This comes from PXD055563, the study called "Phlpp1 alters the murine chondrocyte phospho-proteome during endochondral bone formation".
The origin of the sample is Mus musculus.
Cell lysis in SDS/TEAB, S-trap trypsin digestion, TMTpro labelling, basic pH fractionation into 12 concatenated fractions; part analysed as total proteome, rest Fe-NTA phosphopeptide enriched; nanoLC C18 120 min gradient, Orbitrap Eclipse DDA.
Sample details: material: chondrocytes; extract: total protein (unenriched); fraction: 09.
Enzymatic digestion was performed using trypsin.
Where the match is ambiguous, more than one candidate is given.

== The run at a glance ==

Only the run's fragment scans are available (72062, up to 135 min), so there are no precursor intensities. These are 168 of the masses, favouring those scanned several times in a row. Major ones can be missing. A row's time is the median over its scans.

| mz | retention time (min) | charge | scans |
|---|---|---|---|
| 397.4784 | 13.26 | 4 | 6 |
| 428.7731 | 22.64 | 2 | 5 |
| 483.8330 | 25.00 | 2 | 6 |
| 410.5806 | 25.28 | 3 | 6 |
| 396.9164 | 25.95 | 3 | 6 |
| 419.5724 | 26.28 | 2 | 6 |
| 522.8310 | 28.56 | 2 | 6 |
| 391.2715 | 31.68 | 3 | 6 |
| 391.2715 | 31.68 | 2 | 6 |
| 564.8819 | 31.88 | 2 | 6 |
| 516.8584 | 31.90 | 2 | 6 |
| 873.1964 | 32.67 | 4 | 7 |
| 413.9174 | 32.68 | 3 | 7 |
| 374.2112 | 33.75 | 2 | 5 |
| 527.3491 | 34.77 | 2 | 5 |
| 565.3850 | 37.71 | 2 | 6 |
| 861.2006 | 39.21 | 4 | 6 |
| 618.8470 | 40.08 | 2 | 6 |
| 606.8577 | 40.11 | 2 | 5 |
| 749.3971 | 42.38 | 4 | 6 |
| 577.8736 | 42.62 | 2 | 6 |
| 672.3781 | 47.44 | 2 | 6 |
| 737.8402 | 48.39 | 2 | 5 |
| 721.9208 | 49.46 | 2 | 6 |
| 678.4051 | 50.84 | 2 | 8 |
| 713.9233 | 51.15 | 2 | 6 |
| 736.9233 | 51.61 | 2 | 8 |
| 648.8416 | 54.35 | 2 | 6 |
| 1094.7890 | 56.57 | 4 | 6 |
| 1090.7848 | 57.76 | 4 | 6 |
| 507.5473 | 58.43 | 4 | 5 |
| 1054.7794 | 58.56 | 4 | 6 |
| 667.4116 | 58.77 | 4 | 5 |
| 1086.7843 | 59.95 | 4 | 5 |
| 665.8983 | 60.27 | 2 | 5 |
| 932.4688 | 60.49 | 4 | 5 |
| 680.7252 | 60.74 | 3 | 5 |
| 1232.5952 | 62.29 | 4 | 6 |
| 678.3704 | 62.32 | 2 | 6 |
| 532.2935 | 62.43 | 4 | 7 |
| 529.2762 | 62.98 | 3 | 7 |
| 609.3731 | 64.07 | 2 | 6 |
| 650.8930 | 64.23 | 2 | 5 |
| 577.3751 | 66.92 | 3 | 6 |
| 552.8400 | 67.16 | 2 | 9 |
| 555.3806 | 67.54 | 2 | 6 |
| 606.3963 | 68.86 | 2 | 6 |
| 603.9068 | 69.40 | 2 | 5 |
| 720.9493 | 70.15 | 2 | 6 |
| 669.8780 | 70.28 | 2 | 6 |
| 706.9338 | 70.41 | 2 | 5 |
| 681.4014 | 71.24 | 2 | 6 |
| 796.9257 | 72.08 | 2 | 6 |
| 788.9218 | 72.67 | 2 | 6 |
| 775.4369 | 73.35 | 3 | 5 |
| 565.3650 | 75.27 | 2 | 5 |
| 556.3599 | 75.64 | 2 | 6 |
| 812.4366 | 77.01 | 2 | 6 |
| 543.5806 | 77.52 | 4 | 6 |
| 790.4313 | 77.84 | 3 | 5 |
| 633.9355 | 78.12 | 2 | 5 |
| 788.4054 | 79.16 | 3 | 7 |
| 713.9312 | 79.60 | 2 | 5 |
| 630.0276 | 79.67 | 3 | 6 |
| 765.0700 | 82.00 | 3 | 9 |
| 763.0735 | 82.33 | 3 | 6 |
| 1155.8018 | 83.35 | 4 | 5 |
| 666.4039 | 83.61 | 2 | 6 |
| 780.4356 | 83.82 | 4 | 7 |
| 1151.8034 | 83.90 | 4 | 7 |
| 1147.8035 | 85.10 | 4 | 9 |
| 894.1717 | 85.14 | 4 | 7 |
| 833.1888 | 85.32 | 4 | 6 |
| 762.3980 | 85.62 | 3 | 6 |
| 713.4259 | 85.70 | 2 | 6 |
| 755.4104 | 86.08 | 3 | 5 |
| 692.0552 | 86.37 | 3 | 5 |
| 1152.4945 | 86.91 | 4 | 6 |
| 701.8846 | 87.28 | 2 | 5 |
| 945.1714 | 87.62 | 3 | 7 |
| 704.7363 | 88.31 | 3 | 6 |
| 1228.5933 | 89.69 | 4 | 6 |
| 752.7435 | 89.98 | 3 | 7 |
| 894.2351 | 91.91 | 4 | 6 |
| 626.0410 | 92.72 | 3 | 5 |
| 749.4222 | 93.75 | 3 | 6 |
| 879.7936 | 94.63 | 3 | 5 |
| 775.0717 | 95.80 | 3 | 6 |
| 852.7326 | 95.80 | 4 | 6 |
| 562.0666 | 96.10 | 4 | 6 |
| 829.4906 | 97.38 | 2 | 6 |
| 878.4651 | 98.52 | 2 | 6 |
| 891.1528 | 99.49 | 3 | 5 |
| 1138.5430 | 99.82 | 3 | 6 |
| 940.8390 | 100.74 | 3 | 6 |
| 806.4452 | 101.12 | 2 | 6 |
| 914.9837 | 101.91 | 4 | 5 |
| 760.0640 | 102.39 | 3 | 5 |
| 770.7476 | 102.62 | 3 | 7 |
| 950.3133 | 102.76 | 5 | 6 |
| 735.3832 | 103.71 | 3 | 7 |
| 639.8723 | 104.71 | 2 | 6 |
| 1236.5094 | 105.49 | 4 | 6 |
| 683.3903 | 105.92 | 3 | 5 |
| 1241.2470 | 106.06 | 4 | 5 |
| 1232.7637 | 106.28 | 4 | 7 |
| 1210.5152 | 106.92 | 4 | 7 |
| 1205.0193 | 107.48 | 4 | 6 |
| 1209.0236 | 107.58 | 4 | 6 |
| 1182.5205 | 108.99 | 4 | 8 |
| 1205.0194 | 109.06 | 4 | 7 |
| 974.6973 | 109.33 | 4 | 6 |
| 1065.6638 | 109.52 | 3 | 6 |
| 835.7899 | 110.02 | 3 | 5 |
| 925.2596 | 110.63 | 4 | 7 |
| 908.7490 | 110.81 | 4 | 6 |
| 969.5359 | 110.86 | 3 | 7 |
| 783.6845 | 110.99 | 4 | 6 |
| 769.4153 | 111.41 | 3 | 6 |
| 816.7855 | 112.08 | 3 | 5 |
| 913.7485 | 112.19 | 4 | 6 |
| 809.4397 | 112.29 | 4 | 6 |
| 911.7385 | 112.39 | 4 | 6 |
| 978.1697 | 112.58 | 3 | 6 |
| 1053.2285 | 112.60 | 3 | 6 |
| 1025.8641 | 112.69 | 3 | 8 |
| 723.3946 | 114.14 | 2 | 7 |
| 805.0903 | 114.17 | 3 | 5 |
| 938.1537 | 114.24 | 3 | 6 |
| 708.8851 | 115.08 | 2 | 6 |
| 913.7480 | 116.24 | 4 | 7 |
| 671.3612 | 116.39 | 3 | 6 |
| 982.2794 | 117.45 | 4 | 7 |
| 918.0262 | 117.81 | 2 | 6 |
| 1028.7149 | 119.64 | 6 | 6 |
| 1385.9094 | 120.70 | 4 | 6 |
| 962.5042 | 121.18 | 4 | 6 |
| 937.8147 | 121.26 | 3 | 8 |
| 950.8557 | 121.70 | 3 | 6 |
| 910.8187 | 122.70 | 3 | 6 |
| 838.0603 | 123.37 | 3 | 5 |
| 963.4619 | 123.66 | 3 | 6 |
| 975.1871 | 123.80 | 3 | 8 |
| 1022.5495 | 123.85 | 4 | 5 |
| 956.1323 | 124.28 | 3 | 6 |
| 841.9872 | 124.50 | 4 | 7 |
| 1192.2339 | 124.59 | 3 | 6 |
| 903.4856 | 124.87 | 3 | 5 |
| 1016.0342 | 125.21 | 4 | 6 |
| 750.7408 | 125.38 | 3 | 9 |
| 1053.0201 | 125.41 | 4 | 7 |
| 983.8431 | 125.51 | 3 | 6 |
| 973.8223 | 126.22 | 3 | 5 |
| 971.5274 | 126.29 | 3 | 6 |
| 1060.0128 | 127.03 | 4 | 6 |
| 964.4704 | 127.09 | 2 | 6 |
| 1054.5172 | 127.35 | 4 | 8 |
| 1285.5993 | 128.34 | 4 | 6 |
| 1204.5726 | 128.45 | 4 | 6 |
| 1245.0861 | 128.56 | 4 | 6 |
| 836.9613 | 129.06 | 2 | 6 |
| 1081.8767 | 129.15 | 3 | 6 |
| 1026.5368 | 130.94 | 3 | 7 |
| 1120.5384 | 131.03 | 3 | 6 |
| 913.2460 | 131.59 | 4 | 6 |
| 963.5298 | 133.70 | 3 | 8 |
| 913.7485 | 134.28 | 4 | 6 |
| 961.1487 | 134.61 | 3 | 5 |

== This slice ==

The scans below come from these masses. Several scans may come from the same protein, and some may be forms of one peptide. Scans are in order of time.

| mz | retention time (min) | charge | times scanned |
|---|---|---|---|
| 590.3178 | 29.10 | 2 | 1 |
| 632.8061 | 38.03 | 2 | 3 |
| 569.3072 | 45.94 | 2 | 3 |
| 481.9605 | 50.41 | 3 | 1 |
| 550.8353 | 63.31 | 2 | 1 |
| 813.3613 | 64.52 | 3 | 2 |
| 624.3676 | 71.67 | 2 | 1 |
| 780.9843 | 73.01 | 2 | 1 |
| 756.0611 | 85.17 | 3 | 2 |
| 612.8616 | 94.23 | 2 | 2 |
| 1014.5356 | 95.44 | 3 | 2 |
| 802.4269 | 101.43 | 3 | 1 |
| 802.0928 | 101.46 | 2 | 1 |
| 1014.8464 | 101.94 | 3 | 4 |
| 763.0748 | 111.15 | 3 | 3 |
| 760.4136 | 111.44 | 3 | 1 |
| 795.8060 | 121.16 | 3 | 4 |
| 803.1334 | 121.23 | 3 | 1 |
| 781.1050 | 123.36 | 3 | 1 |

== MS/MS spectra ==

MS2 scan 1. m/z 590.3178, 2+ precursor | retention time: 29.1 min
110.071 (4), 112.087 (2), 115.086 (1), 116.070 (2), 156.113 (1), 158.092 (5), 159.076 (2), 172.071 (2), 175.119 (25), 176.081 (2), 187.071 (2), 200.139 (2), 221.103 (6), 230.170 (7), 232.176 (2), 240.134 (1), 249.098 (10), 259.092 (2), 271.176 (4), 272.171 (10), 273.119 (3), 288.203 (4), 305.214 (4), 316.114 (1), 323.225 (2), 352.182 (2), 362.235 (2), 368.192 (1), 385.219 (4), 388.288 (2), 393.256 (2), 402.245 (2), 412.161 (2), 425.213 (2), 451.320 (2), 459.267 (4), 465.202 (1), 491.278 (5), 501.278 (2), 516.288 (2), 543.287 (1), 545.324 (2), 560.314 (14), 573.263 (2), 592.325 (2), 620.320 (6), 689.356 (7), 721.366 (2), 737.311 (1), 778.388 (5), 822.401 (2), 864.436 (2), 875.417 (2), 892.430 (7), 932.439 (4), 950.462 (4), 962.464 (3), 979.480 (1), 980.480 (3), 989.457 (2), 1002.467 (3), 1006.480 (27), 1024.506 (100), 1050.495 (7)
Interpretation: [TMTpro]-GEETGNIR
Posterior probability: 0.99
From: Phosphatidylinositol 3,4,5-trisphosphate 5-phosphatase 2 (Inppl1, Q6P549)
Assignments: 175.119 y1, 560.314 y5, 892.430 b6, 689.356 y6, 620.320 b3, 491.278 b2, 778.388 b5, 158.092 y1-NH3, 459.267 y4, 385.219 y3-NH3, 305.214 tag ion, 288.203 y2, 271.176 y2-NH3, 273.119 internal-TGN, 362.235 b1, 721.366 b4, 864.436 a6, 112.087 R-NH3 immonium, 592.325 a3, 402.245 y3, 543.287 y5-NH3

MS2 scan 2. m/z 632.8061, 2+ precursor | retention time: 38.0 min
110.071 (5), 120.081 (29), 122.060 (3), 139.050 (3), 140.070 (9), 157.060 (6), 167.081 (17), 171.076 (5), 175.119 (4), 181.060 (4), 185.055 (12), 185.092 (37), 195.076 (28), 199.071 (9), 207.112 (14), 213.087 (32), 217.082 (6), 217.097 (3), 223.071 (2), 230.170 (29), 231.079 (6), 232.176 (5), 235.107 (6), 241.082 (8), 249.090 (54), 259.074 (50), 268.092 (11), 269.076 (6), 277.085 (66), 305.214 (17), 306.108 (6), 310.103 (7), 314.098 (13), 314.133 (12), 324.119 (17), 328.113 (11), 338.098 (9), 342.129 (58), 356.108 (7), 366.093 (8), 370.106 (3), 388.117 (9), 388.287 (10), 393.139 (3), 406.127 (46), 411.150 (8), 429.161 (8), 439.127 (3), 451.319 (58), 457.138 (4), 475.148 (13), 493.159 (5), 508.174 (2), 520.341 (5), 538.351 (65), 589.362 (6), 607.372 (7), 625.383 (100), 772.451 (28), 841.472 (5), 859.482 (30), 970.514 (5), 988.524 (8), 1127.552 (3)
Interpretation: M[Oxidation]EESFSSK[TMTpro]
Posterior probability: 0.99
From: Lamina-associated polypeptide 2, isoforms beta/delta/epsilon/gamma (Tmpo, Q61029)
Assignments: 625.383 y3, 277.085 b2, 538.351 y2, 342.129 b3-CH4SO, 451.319 y1, 249.090 a2, 259.074 b2-H2O, 406.127 b3, 213.087 b2-CH4SO, 859.482 y5, 120.081 F immonium, 772.451 y4, 305.214 tag ion, 207.112 internal-SF-CO, 475.148 b4-H2O, 199.071 internal-ES-H2O, 388.117 b3-H2O, 429.161 b4-CH4SO, 988.524 y6, 607.372 y3-H2O, 217.082 internal-ES, 235.107 internal-SF, 841.472 y5-H2O, 520.341 y2-H2O, 493.159 b4, 970.514 y6-H2O, 217.097 internal-SF-H2O

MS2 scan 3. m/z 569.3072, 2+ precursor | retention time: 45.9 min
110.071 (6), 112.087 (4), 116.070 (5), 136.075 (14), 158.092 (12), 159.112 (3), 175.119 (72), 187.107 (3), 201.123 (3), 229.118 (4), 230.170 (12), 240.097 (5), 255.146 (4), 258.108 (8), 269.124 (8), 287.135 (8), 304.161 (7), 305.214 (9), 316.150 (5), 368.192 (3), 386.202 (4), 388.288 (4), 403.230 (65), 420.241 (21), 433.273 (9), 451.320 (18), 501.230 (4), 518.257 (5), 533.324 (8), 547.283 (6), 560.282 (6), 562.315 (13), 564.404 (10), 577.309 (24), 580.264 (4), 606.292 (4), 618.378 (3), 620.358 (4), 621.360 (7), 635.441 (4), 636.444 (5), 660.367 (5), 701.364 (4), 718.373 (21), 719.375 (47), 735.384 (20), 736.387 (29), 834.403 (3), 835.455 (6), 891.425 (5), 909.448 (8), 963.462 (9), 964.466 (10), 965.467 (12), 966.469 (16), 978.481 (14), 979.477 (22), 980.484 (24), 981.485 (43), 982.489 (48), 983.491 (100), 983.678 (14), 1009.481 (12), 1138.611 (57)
Interpretation: [TMTpro]-DISDVER
Posterior probability: 0.99
From: Inorganic pyrophosphatase (Ppa1, Q9D819)
Assignments: 175.119 y1, 403.230 y3, 718.373 y6, 420.241 b1, 735.384 b4, 158.092 y1-NH3, 305.214 tag ion, 287.135 y2-NH3, 533.324 b2, 304.161 y2, 518.257 y4, 316.150 internal-ISD, 620.358 b3, 386.202 y3-NH3, 112.087 R-NH3 immonium, 501.230 y4-NH3

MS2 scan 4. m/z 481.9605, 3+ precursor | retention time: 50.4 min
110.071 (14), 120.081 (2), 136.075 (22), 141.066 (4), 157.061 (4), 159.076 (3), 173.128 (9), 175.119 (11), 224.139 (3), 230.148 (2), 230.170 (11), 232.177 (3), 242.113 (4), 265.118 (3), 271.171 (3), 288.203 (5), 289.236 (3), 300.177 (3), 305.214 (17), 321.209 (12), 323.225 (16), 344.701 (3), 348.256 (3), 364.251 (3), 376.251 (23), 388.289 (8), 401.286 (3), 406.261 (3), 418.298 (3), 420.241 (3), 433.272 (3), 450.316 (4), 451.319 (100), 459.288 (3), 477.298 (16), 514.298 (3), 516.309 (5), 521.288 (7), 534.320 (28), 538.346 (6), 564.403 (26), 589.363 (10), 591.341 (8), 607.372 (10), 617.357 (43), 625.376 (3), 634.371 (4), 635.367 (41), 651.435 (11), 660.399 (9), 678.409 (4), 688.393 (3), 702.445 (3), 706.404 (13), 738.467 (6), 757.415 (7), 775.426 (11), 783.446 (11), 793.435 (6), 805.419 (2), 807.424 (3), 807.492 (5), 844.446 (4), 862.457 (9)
Interpretation: [TMTpro]-ATGTASSLK[TMTpro]
Posterior probability: 0.99
From: G-patch domain and KOW motifs-containing protein (Gpkow, Q56A08)
Assignments: 451.319 y1, 617.357 b4-H2O, 635.367 b4, 534.320 b3, 564.403 y2, 376.251 b1, 305.214 tag ion, 477.298 b2, 706.404 b5, 775.426 b6-H2O, 651.435 y3, 607.372 a4, 862.457 b7-H2O, 738.467 y4, 793.435 b6, 516.309 b3-H2O, 141.066 internal-TG-H2O, 678.409 a5, 348.256 a1, 459.288 b2-H2O, 688.393 b5-H2O, 159.076 internal-TG

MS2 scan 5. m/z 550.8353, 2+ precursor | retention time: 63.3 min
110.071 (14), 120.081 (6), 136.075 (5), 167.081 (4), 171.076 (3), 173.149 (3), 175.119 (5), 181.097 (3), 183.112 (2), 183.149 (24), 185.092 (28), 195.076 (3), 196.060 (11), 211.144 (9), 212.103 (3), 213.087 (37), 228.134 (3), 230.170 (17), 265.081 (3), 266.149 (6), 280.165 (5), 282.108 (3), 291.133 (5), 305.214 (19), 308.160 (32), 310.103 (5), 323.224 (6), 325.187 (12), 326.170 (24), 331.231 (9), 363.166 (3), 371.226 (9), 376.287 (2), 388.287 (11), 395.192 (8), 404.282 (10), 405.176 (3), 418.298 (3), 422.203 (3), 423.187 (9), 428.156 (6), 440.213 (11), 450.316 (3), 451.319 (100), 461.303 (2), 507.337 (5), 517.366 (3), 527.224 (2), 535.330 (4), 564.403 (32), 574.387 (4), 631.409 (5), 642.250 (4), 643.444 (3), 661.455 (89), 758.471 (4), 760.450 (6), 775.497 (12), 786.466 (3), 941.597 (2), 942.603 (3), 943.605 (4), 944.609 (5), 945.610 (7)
Interpretation: DPLNPIK[TMTpro]
Posterior probability: 0.98
From: Inorganic pyrophosphatase (Ppa1, Q9D819)
Assignments: 451.319 y1, 661.455 y3, 213.087 b2, 564.403 y2, 308.160 b3-H2O, 185.092 a2, 326.170 b3, 183.149 internal-PL-CO, 305.214 tag ion, 325.187 internal-PLN, 775.497 y4, 440.213 b4, 211.144 internal-PL, 423.187 b4-NH3, 758.471 y4-NH3, 422.203 b4-H2O, 228.134 internal-LN, 212.103 internal-NP, 195.076 b2-H2O, 643.444 y3-H2O

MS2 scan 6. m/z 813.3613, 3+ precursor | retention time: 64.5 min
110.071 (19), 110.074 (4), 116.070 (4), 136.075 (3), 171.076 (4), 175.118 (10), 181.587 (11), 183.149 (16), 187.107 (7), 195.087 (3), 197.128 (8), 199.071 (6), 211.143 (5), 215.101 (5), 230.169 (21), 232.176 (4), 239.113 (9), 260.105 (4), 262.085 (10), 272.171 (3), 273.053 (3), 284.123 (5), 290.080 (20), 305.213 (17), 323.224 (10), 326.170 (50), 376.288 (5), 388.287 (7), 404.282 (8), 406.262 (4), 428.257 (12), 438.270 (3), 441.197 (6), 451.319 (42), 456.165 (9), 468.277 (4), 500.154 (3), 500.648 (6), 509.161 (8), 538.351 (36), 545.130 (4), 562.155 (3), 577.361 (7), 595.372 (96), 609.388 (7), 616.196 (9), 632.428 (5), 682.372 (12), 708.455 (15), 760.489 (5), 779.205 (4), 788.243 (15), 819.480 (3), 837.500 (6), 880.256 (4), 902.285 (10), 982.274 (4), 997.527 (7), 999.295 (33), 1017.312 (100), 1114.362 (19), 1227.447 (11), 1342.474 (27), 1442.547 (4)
Interpretation: HTGC[Carbamidomethyl]C[Carbamidomethyl]GDNDPIDVC[Carbamidomethyl]EIGSK[TMTpro]
Posterior probability: 0.99
From: Inorganic pyrophosphatase (Ppa1, Q9D819)
Assignments: 1017.312 b9, 595.372 y3, 326.170 internal-DPI, 451.319 y1, 538.351 y2, 999.295 b9-H2O, 1342.474 b12, 290.080 internal-C[Carbamidomethyl]E, 1114.362 b10, 110.071 H immonium, 305.213 tag ion, 183.149 internal-PI-CO, 708.455 y4, 788.243 b7, 1227.447 b11, 262.085 internal-C[Carbamidomethyl]E-CO, 902.285 b8, 456.165 b4, 616.196 b5, 239.113 b2, 509.161 b9++, 187.107 internal-DV-CO, 577.361 y3-H2O, 997.527 y6, 500.648 b9-NH3++, 837.500 y5, 441.197 internal-DPID, 211.143 internal-PI, 215.101 internal-DV, 260.105 internal-VC[Carbamidomethyl], 500.154 b9-H2O++, 819.480 y5-H2O

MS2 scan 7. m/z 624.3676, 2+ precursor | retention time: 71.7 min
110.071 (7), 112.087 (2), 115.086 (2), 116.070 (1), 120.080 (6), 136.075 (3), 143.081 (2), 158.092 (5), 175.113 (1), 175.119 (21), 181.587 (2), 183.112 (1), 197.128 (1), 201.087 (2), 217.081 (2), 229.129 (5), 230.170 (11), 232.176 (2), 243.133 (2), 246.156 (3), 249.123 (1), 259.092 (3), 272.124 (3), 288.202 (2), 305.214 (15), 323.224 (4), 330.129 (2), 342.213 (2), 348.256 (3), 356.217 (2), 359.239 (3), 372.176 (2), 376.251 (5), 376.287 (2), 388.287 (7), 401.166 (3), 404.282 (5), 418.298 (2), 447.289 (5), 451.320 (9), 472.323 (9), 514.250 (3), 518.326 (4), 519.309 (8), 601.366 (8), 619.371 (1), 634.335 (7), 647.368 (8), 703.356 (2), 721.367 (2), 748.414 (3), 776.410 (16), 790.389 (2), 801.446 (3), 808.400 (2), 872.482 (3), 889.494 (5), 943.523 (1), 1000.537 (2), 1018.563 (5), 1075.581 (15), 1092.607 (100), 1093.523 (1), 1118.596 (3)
Interpretation: [TMTpro]-AAAEELLAR
Posterior probability: 0.99
From: Phosphatidylinositol 3,4,5-trisphosphate 5-phosphatase 2 (Inppl1, Q6P549)
Assignments: 175.119 y1, 776.410 b5, 305.214 tag ion, 472.323 y4, 601.366 y5, 647.368 b4, 376.251 b1, 889.494 b6, 229.129 y2-NH3, 158.092 y1-NH3, 447.289 b2, 518.326 b3, 401.166 internal-AAEE, 348.256 a1, 872.482 y8, 359.239 y3, 801.446 y7, 272.124 internal-AAE, 246.156 y2, 748.414 a5, 330.129 internal-AEE, 342.213 y3-NH3, 372.176 internal-EEL, 112.087 R-NH3 immonium, 356.217 internal-ELL, 619.371 a4

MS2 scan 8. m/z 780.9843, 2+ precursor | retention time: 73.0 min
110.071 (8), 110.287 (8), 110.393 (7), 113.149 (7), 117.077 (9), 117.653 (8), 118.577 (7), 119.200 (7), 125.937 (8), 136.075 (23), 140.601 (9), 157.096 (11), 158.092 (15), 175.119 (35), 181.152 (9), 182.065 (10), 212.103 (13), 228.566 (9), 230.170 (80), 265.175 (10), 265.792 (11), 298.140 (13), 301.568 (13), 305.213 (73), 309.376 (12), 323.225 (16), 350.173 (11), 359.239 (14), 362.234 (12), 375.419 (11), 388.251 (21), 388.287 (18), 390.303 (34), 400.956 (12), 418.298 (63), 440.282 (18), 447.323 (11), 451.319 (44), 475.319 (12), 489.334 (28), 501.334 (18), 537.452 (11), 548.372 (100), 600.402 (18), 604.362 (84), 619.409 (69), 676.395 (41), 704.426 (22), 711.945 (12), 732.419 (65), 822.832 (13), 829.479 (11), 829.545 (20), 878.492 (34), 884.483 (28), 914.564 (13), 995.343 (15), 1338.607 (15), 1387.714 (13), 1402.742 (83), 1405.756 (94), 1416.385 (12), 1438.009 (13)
Interpretation: [TMTpro]-LADQPLAPK[TMTpro]
Posterior probability: 0.99
From: Ubiquitin-like protein 7 (Ubl7, Q91W67)
Assignments: 548.372 y2, 604.362 b3, 305.213 tag ion, 619.409 y3, 732.419 b4, 418.298 b1, 451.319 y1, 390.303 a1, 489.334 b2, 704.426 a4, 829.545 y5, 829.479 b5

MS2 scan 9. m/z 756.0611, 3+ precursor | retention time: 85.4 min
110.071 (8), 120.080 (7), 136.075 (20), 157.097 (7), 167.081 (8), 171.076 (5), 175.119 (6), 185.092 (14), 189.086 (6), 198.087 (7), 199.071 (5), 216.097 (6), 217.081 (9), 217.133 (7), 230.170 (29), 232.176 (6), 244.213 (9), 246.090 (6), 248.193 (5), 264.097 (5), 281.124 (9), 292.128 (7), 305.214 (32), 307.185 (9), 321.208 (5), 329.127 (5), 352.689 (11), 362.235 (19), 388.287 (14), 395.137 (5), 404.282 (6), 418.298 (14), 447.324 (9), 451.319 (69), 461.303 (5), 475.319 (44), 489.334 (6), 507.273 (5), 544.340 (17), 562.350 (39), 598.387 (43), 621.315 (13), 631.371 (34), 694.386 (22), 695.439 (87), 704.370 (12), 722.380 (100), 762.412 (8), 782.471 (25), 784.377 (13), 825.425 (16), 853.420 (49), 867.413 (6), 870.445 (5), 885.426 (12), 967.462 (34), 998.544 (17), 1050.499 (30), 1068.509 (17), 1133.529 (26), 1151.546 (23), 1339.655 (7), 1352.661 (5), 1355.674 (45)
Interpretation: [TMTpro]-GISC[Carbamidomethyl]MNTTVSESPFK[TMTpro]
Posterior probability: 0.99
From: Inorganic pyrophosphatase (Ppa1, Q9D819)
Assignments: 722.380 b4, 695.439 y3, 451.319 y1, 853.420 b5, 475.319 b2, 598.387 y2, 562.350 b3, 967.462 b6, 305.214 tag ion, 1050.499 b7-H2O, 782.471 y4, 1151.546 b8-H2O, 694.386 a4, 362.235 b1, 998.544 y6, 1068.509 b7, 544.340 b3-H2O, 825.425 a5, 185.092 internal-SP, 704.370 b4-H2O, 447.324 a2, 217.081 internal-SE, 167.081 internal-SP-H2O, 198.087 internal-NT-H2O, 157.097 internal-SP-CO, 120.080 F immonium, 246.090 internal-MN, 189.086 internal-SE-CO, 216.097 internal-NT, 199.071 internal-SE-H2O

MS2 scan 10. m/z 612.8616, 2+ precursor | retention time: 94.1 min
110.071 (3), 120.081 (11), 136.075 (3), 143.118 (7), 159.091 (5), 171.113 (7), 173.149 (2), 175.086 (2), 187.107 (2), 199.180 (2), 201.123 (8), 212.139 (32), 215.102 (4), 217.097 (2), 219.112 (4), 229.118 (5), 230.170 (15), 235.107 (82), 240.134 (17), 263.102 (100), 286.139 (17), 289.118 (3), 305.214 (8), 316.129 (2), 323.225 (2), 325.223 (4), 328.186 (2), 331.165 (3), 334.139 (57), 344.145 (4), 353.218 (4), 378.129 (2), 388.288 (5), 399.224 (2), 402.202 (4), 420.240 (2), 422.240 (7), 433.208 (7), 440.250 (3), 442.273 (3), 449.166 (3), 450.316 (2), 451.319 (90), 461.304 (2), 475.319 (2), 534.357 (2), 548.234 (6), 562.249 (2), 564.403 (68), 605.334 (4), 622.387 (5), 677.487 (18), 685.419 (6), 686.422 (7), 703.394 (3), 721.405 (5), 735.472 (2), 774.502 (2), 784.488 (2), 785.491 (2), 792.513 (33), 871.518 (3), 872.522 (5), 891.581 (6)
Interpretation: DFAVDIIK[TMTpro]
Posterior probability: 0.99
From: Inorganic pyrophosphatase (Ppa1, Q9D819)
Assignments: 263.102 b2, 451.319 y1, 235.107 a2, 564.403 y2, 334.139 b3, 792.513 y4, 677.487 y3, 286.139 internal-AVD, 120.081 F immonium, 305.214 tag ion, 201.123 internal-DI-CO, 433.208 b4, 143.118 internal-AV-CO, 171.113 internal-AV, 891.581 y5, 548.234 b5, 229.118 internal-DI, 215.102 internal-VD, 219.112 internal-FA, 328.186 internal-VDI, 316.129 b3-H2O, 774.502 y4-H2O, 187.107 internal-VD-CO, 399.224 internal-AVDI

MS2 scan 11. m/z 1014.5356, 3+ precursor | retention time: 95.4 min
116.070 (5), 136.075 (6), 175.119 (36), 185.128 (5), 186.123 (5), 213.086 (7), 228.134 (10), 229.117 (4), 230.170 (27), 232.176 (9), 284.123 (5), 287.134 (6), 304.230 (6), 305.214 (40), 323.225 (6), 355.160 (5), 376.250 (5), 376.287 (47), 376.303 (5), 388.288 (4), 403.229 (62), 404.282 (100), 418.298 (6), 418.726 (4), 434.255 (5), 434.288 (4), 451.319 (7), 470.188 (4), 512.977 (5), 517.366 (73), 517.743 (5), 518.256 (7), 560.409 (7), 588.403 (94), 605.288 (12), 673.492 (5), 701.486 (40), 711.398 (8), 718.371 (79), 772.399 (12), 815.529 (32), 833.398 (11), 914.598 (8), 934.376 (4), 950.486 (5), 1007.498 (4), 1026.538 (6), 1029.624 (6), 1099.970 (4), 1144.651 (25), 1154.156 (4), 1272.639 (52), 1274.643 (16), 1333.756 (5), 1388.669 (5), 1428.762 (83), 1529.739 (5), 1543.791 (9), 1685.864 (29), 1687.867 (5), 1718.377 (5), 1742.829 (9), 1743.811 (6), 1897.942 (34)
Compared with scan 3, the neutral mass is about 1903.99 Da heavier. Recurring here: scan 3's y1, y3, y4 and y6.
Interpretation: [TMTpro]-VIAINVDDPDAAN[Deamidated]YK[TMTpro]DISDVER
Posterior probability: 0.99
From: Inorganic pyrophosphatase (Ppa1, Q9D819)
Assignments: 404.282 b1, 588.403 b3, 1428.762 y9, 718.371 y6, 517.366 b2, 403.229 y3, 376.287 a1, 701.486 b4, 305.214 tag ion, 175.119 y1, 1897.942 y14, 815.529 b5, 1685.864 y12, 1144.651 b8, 605.288 y5, 772.399 y10++, 833.398 y7, 228.134 internal-IN, 1543.791 y10, 711.398 internal-N[Deamidated]YK[TMTpro], 914.598 b6, 213.086 internal-DP, 518.256 y4, 560.409 a3, 1029.624 b7, 287.134 y2-NH3, 136.075 Y immonium, 673.492 a4, 185.128 internal-IA, 284.123 internal-PDA, 355.160 internal-PDAA, 470.188 internal-PDAAN[Deamidated], 229.117 internal-DI

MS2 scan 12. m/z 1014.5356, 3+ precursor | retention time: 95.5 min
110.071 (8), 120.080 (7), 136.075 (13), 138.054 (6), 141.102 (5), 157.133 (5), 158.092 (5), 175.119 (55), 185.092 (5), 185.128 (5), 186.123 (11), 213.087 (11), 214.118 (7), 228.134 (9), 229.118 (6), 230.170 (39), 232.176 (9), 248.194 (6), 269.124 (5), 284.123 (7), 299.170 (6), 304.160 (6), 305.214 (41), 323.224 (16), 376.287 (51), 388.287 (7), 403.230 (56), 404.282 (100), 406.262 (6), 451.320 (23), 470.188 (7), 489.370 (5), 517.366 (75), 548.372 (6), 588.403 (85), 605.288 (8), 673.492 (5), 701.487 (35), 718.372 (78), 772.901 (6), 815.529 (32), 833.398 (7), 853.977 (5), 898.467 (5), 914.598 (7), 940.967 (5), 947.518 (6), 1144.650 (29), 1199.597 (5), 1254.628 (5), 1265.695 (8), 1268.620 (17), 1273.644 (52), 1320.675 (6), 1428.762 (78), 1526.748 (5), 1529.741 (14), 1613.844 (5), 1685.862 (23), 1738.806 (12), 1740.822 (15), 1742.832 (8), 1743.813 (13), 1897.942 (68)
The same precursor as scan 11 and at about the same time. Shared peaks include scan 11's y1, y3, y5, y6, y7, y9, y12 and y14.
Interpretation: [TMTpro]-VIAINVDDPDAAN[Deamidated]YK[TMTpro]DISDVER
Posterior probability: 0.98
From: Inorganic pyrophosphatase (Ppa1, Q9D819)
Assignments: 404.282 b1, 588.403 b3, 718.372 y6, 1428.762 y9, 517.366 b2, 1897.942 y14, 403.230 y3, 175.119 y1, 376.287 a1, 305.214 tag ion, 701.487 b4, 815.529 b5, 1144.650 b8, 1685.862 y12, 136.075 Y immonium, 213.087 internal-DP, 186.123 internal-NV-CO, 228.134 internal-IN, 605.288 y5, 1265.695 y8, 470.188 internal-PDAAN[Deamidated], 914.598 b6, 833.398 y7, 214.118 internal-NV, 284.123 internal-PDA, 229.118 internal-DI, 299.170 internal-AIN, 304.160 y2, 673.492 a4, 157.133 internal-IA-CO, 1613.844 b13, 489.370 a2, 185.092 internal-DP-CO, 158.092 y1-NH3, 940.967 y14-NH3++, 185.128 internal-IA

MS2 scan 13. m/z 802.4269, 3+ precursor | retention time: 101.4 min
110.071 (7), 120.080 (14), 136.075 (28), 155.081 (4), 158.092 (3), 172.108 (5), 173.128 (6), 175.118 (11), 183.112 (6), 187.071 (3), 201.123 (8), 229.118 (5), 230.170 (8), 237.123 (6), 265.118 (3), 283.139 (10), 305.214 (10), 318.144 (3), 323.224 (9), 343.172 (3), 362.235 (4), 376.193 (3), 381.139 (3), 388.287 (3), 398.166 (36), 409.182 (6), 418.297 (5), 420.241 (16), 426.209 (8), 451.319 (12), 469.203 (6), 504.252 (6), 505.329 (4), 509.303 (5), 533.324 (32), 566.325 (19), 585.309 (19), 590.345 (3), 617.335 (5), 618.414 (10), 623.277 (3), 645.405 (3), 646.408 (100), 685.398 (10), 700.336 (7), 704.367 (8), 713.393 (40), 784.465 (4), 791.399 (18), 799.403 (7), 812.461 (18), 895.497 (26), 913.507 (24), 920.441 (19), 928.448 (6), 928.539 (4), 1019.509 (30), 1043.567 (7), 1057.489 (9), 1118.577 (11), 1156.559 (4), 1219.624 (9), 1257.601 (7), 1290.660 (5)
Interpretation: [TMTpro]-DLLPGQDAATVVESSIQNSR isolated at M+1
Posterior probability: 0.99
From: Interleukin-1 receptor-like 1 (Il1rl1, P14719)
Assignments: 646.408 b3, 398.166 internal-PGQD, 533.324 b2, 1019.509 y9, 920.441 y8, 791.399 y7, 420.241 b1, 1118.577 y10, 175.118 y1, 305.214 tag ion, 283.139 internal-PGQ, 618.414 a3, 1219.624 y11, 201.123 internal-TV, 704.367 y6, 1043.567 b7, 504.252 y4, 173.128 internal-TV-CO, 469.203 internal-PGQDA, 183.112 internal-TV-H2O, 229.118 internal-VE, 1290.660 y12, 617.335 y5, 505.329 a2, 928.539 b6, 155.081 internal-PG, 158.092 y1-NH3, 376.193 y3, 187.071 internal-DA

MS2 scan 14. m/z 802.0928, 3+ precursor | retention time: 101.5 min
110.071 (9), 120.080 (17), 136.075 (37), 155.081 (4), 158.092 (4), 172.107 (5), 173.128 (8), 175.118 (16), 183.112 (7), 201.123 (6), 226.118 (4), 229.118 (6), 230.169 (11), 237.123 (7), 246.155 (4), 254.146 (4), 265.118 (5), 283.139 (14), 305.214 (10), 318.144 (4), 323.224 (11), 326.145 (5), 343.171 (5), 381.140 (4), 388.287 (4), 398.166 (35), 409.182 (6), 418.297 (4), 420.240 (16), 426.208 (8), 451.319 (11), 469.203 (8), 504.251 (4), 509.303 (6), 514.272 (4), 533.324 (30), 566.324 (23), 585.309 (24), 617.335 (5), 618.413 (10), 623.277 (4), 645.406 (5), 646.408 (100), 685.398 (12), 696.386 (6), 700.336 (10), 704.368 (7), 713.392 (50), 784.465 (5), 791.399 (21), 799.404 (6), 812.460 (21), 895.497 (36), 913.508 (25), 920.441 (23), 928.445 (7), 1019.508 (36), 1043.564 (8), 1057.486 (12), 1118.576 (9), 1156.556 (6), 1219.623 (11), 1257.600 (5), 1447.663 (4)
Interpretation: [TMTpro]-DLLPGQDAATVVESSIQNSR
Posterior probability: 0.99
From: Interleukin-1 receptor-like 1 (Il1rl1, P14719)
Assignments: 646.408 b3, 1019.508 y9, 398.166 internal-PGQD, 533.324 b2, 920.441 y8, 791.399 y7, 420.240 b1, 175.118 y1, 283.139 internal-PGQ, 1219.623 y11, 305.214 tag ion, 618.413 a3, 1118.576 y10, 1043.564 b7, 469.203 internal-PGQDA, 704.368 y6, 617.335 y5, 158.092 y1-NH3, 504.251 y4

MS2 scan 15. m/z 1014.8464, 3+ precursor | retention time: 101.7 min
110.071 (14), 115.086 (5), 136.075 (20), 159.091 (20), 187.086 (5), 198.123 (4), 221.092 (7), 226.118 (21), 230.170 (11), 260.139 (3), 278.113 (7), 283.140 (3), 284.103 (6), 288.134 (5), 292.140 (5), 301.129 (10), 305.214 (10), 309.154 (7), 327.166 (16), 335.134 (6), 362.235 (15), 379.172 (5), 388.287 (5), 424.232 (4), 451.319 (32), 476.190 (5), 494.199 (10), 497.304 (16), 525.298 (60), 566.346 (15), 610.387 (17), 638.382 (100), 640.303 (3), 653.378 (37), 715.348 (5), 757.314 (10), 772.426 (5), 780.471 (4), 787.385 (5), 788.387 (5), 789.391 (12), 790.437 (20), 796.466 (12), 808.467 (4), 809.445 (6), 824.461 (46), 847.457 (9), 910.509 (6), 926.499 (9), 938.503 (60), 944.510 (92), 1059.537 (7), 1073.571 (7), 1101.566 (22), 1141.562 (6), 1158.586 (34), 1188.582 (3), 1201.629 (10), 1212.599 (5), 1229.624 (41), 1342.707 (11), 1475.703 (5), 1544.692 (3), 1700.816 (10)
Interpretation: [TMTpro]-GYIWNYGAIPQTWEDPGHSDK[TMTpro]
Posterior probability: 0.99
From: Inorganic pyrophosphatase (Ppa1, Q9D819)
Assignments: 638.382 b3, 944.510 y6, 525.298 b2, 938.503 b5, 824.461 b4, 1229.624 b8, 653.378 y3, 1158.586 b7, 451.319 y1, 1101.566 b6, 226.118 internal-PQ, 159.091 W immonium, 136.075 Y immonium, 790.437 y4, 610.387 a3, 497.304 a2, 327.166 internal-PQT, 362.235 b1, 566.346 y2, 110.071 H immonium, 796.466 a4, 1342.707 b9, 494.199 internal-PGHSD, 301.129 internal-WN, 305.214 tag ion, 757.314 internal-PQTWED, 1201.629 a8, 1700.816 y12, 926.499 y6-H2O, 847.457 y5, 309.154 internal-PQT-H2O, 1073.571 a6, 221.092 internal-YG, 278.113 internal-NY, 1059.537 y7, 1141.562 b7-NH3, 910.509 a5, 335.134 internal-NYG, 1475.703 y10, 288.134 internal-TW, 292.140 internal-PGH, 772.426 y4-H2O, 379.172 internal-PGHS, 1212.599 b8-NH3, 424.232 y5++, 198.123 internal-PQ-CO, 1188.582 y8, 260.139 internal-TW-CO

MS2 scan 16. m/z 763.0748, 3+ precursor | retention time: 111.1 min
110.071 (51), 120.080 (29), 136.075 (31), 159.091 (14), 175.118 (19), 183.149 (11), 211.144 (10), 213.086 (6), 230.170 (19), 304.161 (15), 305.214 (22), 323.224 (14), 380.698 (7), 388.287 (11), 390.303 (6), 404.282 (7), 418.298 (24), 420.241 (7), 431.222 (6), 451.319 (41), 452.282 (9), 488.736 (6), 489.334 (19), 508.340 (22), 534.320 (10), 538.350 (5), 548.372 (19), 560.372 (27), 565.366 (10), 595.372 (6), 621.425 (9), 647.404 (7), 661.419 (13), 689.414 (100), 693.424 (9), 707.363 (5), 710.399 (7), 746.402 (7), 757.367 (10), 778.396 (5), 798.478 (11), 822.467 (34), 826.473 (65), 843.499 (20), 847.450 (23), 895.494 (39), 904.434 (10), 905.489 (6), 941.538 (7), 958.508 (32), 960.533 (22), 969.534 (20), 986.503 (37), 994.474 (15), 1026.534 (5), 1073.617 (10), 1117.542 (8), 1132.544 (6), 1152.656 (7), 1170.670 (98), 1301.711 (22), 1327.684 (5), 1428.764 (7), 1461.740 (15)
Interpretation: [TMTpro]-IAAEHC[Carbamidomethyl]MPLLTSLLEER
Posterior probability: 0.99
From: Exportin-4 (Xpo4, Q9ESJ0)
Assignments: 689.414 b4, 1170.670 y10, 826.473 b5, 110.071 H immonium, 986.503 b6, 958.508 a6, 560.372 b3, 418.298 b1, 847.450 y7, 305.214 tag ion, 1301.711 y11, 960.533 y8, 489.334 b2, 175.118 y1, 1461.740 y12, 304.161 y2, 661.419 a4, 183.149 internal-PL-CO, 798.478 a5, 1073.617 y9, 211.144 internal-PL, 1117.542 b7, 746.402 y6, 1152.656 y10-H2O, 390.303 a1, 1327.684 b9

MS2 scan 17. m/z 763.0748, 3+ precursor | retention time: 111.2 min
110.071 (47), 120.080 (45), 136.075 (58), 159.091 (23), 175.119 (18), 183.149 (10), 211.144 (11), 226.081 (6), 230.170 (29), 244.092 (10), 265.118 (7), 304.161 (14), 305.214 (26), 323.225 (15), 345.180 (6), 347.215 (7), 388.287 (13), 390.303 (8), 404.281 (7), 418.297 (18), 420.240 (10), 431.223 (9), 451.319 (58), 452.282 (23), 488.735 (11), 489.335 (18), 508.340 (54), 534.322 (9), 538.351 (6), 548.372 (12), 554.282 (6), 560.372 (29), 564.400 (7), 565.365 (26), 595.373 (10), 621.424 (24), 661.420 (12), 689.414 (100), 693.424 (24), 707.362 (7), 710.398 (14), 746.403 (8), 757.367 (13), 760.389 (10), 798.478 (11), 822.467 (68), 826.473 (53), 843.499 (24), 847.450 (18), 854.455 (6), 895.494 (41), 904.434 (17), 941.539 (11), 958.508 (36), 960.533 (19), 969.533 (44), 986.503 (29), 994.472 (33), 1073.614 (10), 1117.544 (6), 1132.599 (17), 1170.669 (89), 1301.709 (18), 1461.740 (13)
Same precursor as scan 16 and at about the same time. The peaks in common include that scan's y2, y6, y7, y8, y9, y10, y11 and y12.
Interpretation: [TMTpro]-IAAEHC[Carbamidomethyl]MPLLTSLLEER
Posterior probability: 0.99
From: Exportin-4 (Xpo4, Q9ESJ0)
Assignments: 689.414 b4, 1170.669 y10, 826.473 b5, 110.071 H immonium, 958.508 a6, 560.372 b3, 986.503 b6, 305.214 tag ion, 960.533 y8, 1301.709 y11, 847.450 y7, 175.119 y1, 418.297 b1, 489.335 b2, 304.161 y2, 1461.740 y12, 661.420 a4, 798.478 a5, 1073.614 y9, 390.303 a1, 746.403 y6, 1117.544 b7

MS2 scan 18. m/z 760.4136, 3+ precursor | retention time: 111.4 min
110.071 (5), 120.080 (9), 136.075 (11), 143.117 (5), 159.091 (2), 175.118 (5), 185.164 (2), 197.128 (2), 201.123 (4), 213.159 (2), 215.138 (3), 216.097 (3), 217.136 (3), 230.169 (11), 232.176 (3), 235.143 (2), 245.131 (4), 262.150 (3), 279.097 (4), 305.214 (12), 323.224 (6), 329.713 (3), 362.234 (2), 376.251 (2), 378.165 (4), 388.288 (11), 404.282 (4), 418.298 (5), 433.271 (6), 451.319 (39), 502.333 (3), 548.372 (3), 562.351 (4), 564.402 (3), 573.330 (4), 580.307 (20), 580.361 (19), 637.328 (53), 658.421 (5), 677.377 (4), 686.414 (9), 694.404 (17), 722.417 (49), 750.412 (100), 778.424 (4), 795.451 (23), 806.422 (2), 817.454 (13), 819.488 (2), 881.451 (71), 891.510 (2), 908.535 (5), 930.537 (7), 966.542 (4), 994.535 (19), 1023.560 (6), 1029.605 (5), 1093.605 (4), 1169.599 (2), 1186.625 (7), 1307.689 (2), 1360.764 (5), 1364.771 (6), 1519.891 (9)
Interpretation: [TMTpro]-GAM[Oxidation]GIMLVYDITNEK[TMTpro]
Posterior probability: 0.99
From: Ras-related protein Rab-8B (Rab8b, P61028) (or a close relative)
Assignments: 750.412 b5, 881.451 b6, 637.328 b4, 722.417 a5, 451.319 y1, 795.451 y4, 580.307 b3, 994.535 b7, 580.361 y2, 694.404 y3, 817.454 b6-CH4SO, 305.214 tag ion, 136.075 Y immonium, 686.414 b5-CH4SO, 1186.625 y7, 930.537 b7-CH4SO, 1023.560 y6, 433.271 b2, 908.535 y5, 1029.605 b8-CH4SO, 1093.605 b8, 677.377 y3-NH3, 378.165 internal-VYD, 562.351 y2-H2O, 573.330 b4-CH4SO, 778.424 y4-NH3, 245.131 internal-IM, 966.542 a7, 279.097 internal-YD, 217.136 internal-IM-CO, 216.097 internal-TN, 215.138 internal-IT, 185.164 internal-LV-CO, 197.128 internal-IT-H2O, 891.510 y5-NH3, 1169.599 y7-NH3, 1307.689 b10-CH4SO, 213.159 internal-LV, 362.234 b1

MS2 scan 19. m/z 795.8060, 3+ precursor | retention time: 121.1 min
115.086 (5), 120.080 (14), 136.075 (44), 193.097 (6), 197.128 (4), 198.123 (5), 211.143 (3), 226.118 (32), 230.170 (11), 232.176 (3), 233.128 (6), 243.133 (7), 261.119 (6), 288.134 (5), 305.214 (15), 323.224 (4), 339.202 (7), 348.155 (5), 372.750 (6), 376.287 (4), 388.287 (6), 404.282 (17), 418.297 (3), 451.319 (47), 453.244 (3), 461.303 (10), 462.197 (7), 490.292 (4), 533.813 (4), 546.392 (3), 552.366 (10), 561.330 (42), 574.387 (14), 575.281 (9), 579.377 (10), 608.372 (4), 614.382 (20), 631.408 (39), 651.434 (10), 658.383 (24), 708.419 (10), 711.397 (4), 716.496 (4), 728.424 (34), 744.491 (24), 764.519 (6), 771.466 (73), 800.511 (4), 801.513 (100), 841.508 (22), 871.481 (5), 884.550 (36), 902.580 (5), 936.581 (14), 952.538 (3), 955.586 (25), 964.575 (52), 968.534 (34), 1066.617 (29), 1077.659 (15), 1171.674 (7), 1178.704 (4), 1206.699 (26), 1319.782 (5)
Interpretation: [TMTpro]-VGLGLGYLELPQINYK[TMTpro]
Posterior probability: 0.99
From: Protein flightless-1 homolog (Flii, Q9JJ28)
Assignments: 801.513 b6, 964.575 b7, 451.319 y1, 136.075 Y immonium, 631.408 b4, 728.424 y3, 226.118 internal-PQ, 1066.617 y6, 1206.699 b9, 744.491 b5, 841.508 y4, 614.382 y2, 404.282 b1, 305.214 tag ion, 1077.659 b8, 574.387 b3, 936.581 a7, 461.303 b2, 243.133 internal-LE, 339.202 internal-LPQ, 198.123 internal-PQ-CO, 1319.782 b10, 1178.704 a9, 376.287 a1, 533.813 y6++, 716.496 a5, 711.397 y3-NH3, 952.538 y5-NH3, 546.392 a3, 211.143 internal-LP, 453.244 internal-PQIN

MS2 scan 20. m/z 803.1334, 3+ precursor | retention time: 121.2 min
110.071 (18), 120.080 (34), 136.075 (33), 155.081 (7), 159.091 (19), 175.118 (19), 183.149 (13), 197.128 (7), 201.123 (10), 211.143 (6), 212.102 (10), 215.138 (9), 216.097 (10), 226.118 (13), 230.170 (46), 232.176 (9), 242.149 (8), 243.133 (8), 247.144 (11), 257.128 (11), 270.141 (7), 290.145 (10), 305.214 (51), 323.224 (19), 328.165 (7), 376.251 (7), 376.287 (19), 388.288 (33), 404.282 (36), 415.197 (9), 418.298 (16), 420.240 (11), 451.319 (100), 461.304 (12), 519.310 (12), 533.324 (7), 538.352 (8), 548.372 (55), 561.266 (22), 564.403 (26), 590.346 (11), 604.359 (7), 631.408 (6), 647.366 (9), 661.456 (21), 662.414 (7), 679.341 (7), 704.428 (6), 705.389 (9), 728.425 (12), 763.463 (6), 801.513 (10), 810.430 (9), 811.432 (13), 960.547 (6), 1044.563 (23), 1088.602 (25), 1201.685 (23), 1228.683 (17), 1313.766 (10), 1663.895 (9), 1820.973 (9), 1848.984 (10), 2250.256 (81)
Compared with scan 19, the neutral mass is about 21.98 Da heavier. Recurring here: scan 19's b1, b2, b4, b6, y1 and y3. Moved by the same mass: that scan's b9 to 1228.683.
Interpretation: [TMTpro]-VGLGLGYLELPQINYK[TMTpro] and a sodium ion in place of a proton (+21.982 Da), position not fixed by the fragments
Posterior probability: 0.90
From: Protein flightless-1 homolog (Flii, Q9JJ28)
Assignments: 451.319 y1, 305.214 tag ion, 404.282 b1, 136.075 Y immonium, 376.287 a1, 1228.683 b9, 461.304 b2, 728.425 y3, 801.513 b6, 1663.895 y11, 631.408 b4

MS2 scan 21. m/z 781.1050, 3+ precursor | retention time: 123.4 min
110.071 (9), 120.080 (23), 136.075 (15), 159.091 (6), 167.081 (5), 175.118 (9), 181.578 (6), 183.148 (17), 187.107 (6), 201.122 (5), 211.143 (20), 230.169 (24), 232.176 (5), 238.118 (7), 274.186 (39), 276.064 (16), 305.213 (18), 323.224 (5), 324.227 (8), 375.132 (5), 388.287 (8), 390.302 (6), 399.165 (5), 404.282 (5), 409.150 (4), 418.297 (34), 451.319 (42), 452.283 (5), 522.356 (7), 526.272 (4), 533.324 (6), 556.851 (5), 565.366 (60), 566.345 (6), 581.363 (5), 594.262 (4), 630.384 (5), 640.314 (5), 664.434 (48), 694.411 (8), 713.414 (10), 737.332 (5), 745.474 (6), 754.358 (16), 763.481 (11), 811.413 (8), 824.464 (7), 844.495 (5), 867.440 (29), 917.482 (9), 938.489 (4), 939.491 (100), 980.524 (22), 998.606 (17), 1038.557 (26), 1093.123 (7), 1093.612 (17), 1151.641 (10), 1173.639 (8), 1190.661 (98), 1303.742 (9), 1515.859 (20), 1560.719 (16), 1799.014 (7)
Interpretation: [TMTpro]-LFVC[Carbamidomethyl]DVLPLIINNHDVR
Posterior probability: 0.99
From: Integrator complex subunit 10 (Ints10, Q8K2A7)
Assignments: 939.491 b5, 1190.661 y10, 565.366 b2, 664.434 b3, 274.186 y2, 418.297 b1, 867.440 y7, 1038.557 b6, 120.080 F immonium, 980.524 y8, 211.143 internal-LP, 305.213 tag ion, 183.148 internal-LP-CO, 1093.612 y9, 754.358 y6, 276.064 internal-C[Carbamidomethyl]D, 1151.641 b7, 175.118 y1, 110.071 H immonium, 1303.742 y11, 1173.639 y10-NH3, 324.227 internal-LPL, 1799.014 b13-NH3, 824.464 b4, 390.302 a1, 375.132 internal-VC[Carbamidomethyl]D, 737.332 y6-NH3, 640.314 y5, 526.272 y4

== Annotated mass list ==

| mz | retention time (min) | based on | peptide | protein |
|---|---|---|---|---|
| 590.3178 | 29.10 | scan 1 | [TMTpro]-GEETGNIR | Inppl1 |
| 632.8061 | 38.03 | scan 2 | M[Oxidation]EESFSSK[TMTpro] | Tmpo |
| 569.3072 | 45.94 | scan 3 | [TMTpro]-DISDVER | Ppa1 |
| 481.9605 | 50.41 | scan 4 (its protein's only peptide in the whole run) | [TMTpro]-ATGTASSLK[TMTpro] | Gpkow (rests on one peptide) |
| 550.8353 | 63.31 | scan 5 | DPLNPIK[TMTpro] | Ppa1 |
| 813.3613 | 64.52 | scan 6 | HTGC[Carbamidomethyl]C[Carbamidomethyl]GDNDPIDVC[Carbamidomethyl]EIGSK[TMTpro] | Ppa1 |
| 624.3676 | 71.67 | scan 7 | [TMTpro]-AAAEELLAR | Inppl1 |
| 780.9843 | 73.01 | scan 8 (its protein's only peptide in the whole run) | [TMTpro]-LADQPLAPK[TMTpro] | Ubl7 (rests on one peptide) |
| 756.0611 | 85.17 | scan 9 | [TMTpro]-GISC[Carbamidomethyl]MNTTVSESPFK[TMTpro] | Ppa1 |
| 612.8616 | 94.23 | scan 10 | DFAVDIIK[TMTpro] | Ppa1 |
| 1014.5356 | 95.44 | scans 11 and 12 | [TMTpro]-VIAINVDDPDAAN[Deamidated]YK[TMTpro]DISDVER | Ppa1 |
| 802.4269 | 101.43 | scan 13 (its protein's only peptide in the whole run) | [TMTpro]-DLLPGQDAATVVESSIQNSR isolated at M+1 | Il1rl1 (rests on one peptide) |
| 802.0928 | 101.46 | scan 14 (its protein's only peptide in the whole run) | [TMTpro]-DLLPGQDAATVVESSIQNSR | Il1rl1 (rests on one peptide) |
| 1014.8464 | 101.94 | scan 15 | [TMTpro]-GYIWNYGAIPQTWEDPGHSDK[TMTpro] | Ppa1 |
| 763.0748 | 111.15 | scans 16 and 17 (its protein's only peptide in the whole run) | [TMTpro]-IAAEHC[Carbamidomethyl]MPLLTSLLEER | Xpo4 (rests on one peptide) |
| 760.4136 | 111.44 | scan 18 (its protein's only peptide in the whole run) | [TMTpro]-GAM[Oxidation]GIMLVYDITNEK[TMTpro] | Rab8b (or a close relative) (rests on one peptide) |
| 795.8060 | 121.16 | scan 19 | [TMTpro]-VGLGLGYLELPQINYK[TMTpro] | Flii |
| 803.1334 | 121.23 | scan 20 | [TMTpro]-VGLGLGYLELPQINYK[TMTpro] plus a sodium ion in place of a proton (+21.982 Da), site not determined | Flii |
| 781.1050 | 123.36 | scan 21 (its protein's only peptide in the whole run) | [TMTpro]-LFVC[Carbamidomethyl]DVLPLIINNHDVR | Ints10 (rests on one peptide) |

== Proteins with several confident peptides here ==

- Scans 1 and 7: 2 peptides of Phosphatidylinositol 3,4,5-trisphosphate 5-phosphatase 2 (Inppl1, Q6P549). These scans cover residues 29-37 and 861-868 of its 1257 residues.
- Scans 3, 5, 6, 9, 10, 11, 12 and 15: 7 peptides of Inorganic pyrophosphatase (Ppa1, Q9D819). These scans cover residues 64-70, 89-128, 156-177, 214-221 and 239-253 of its 289 residues.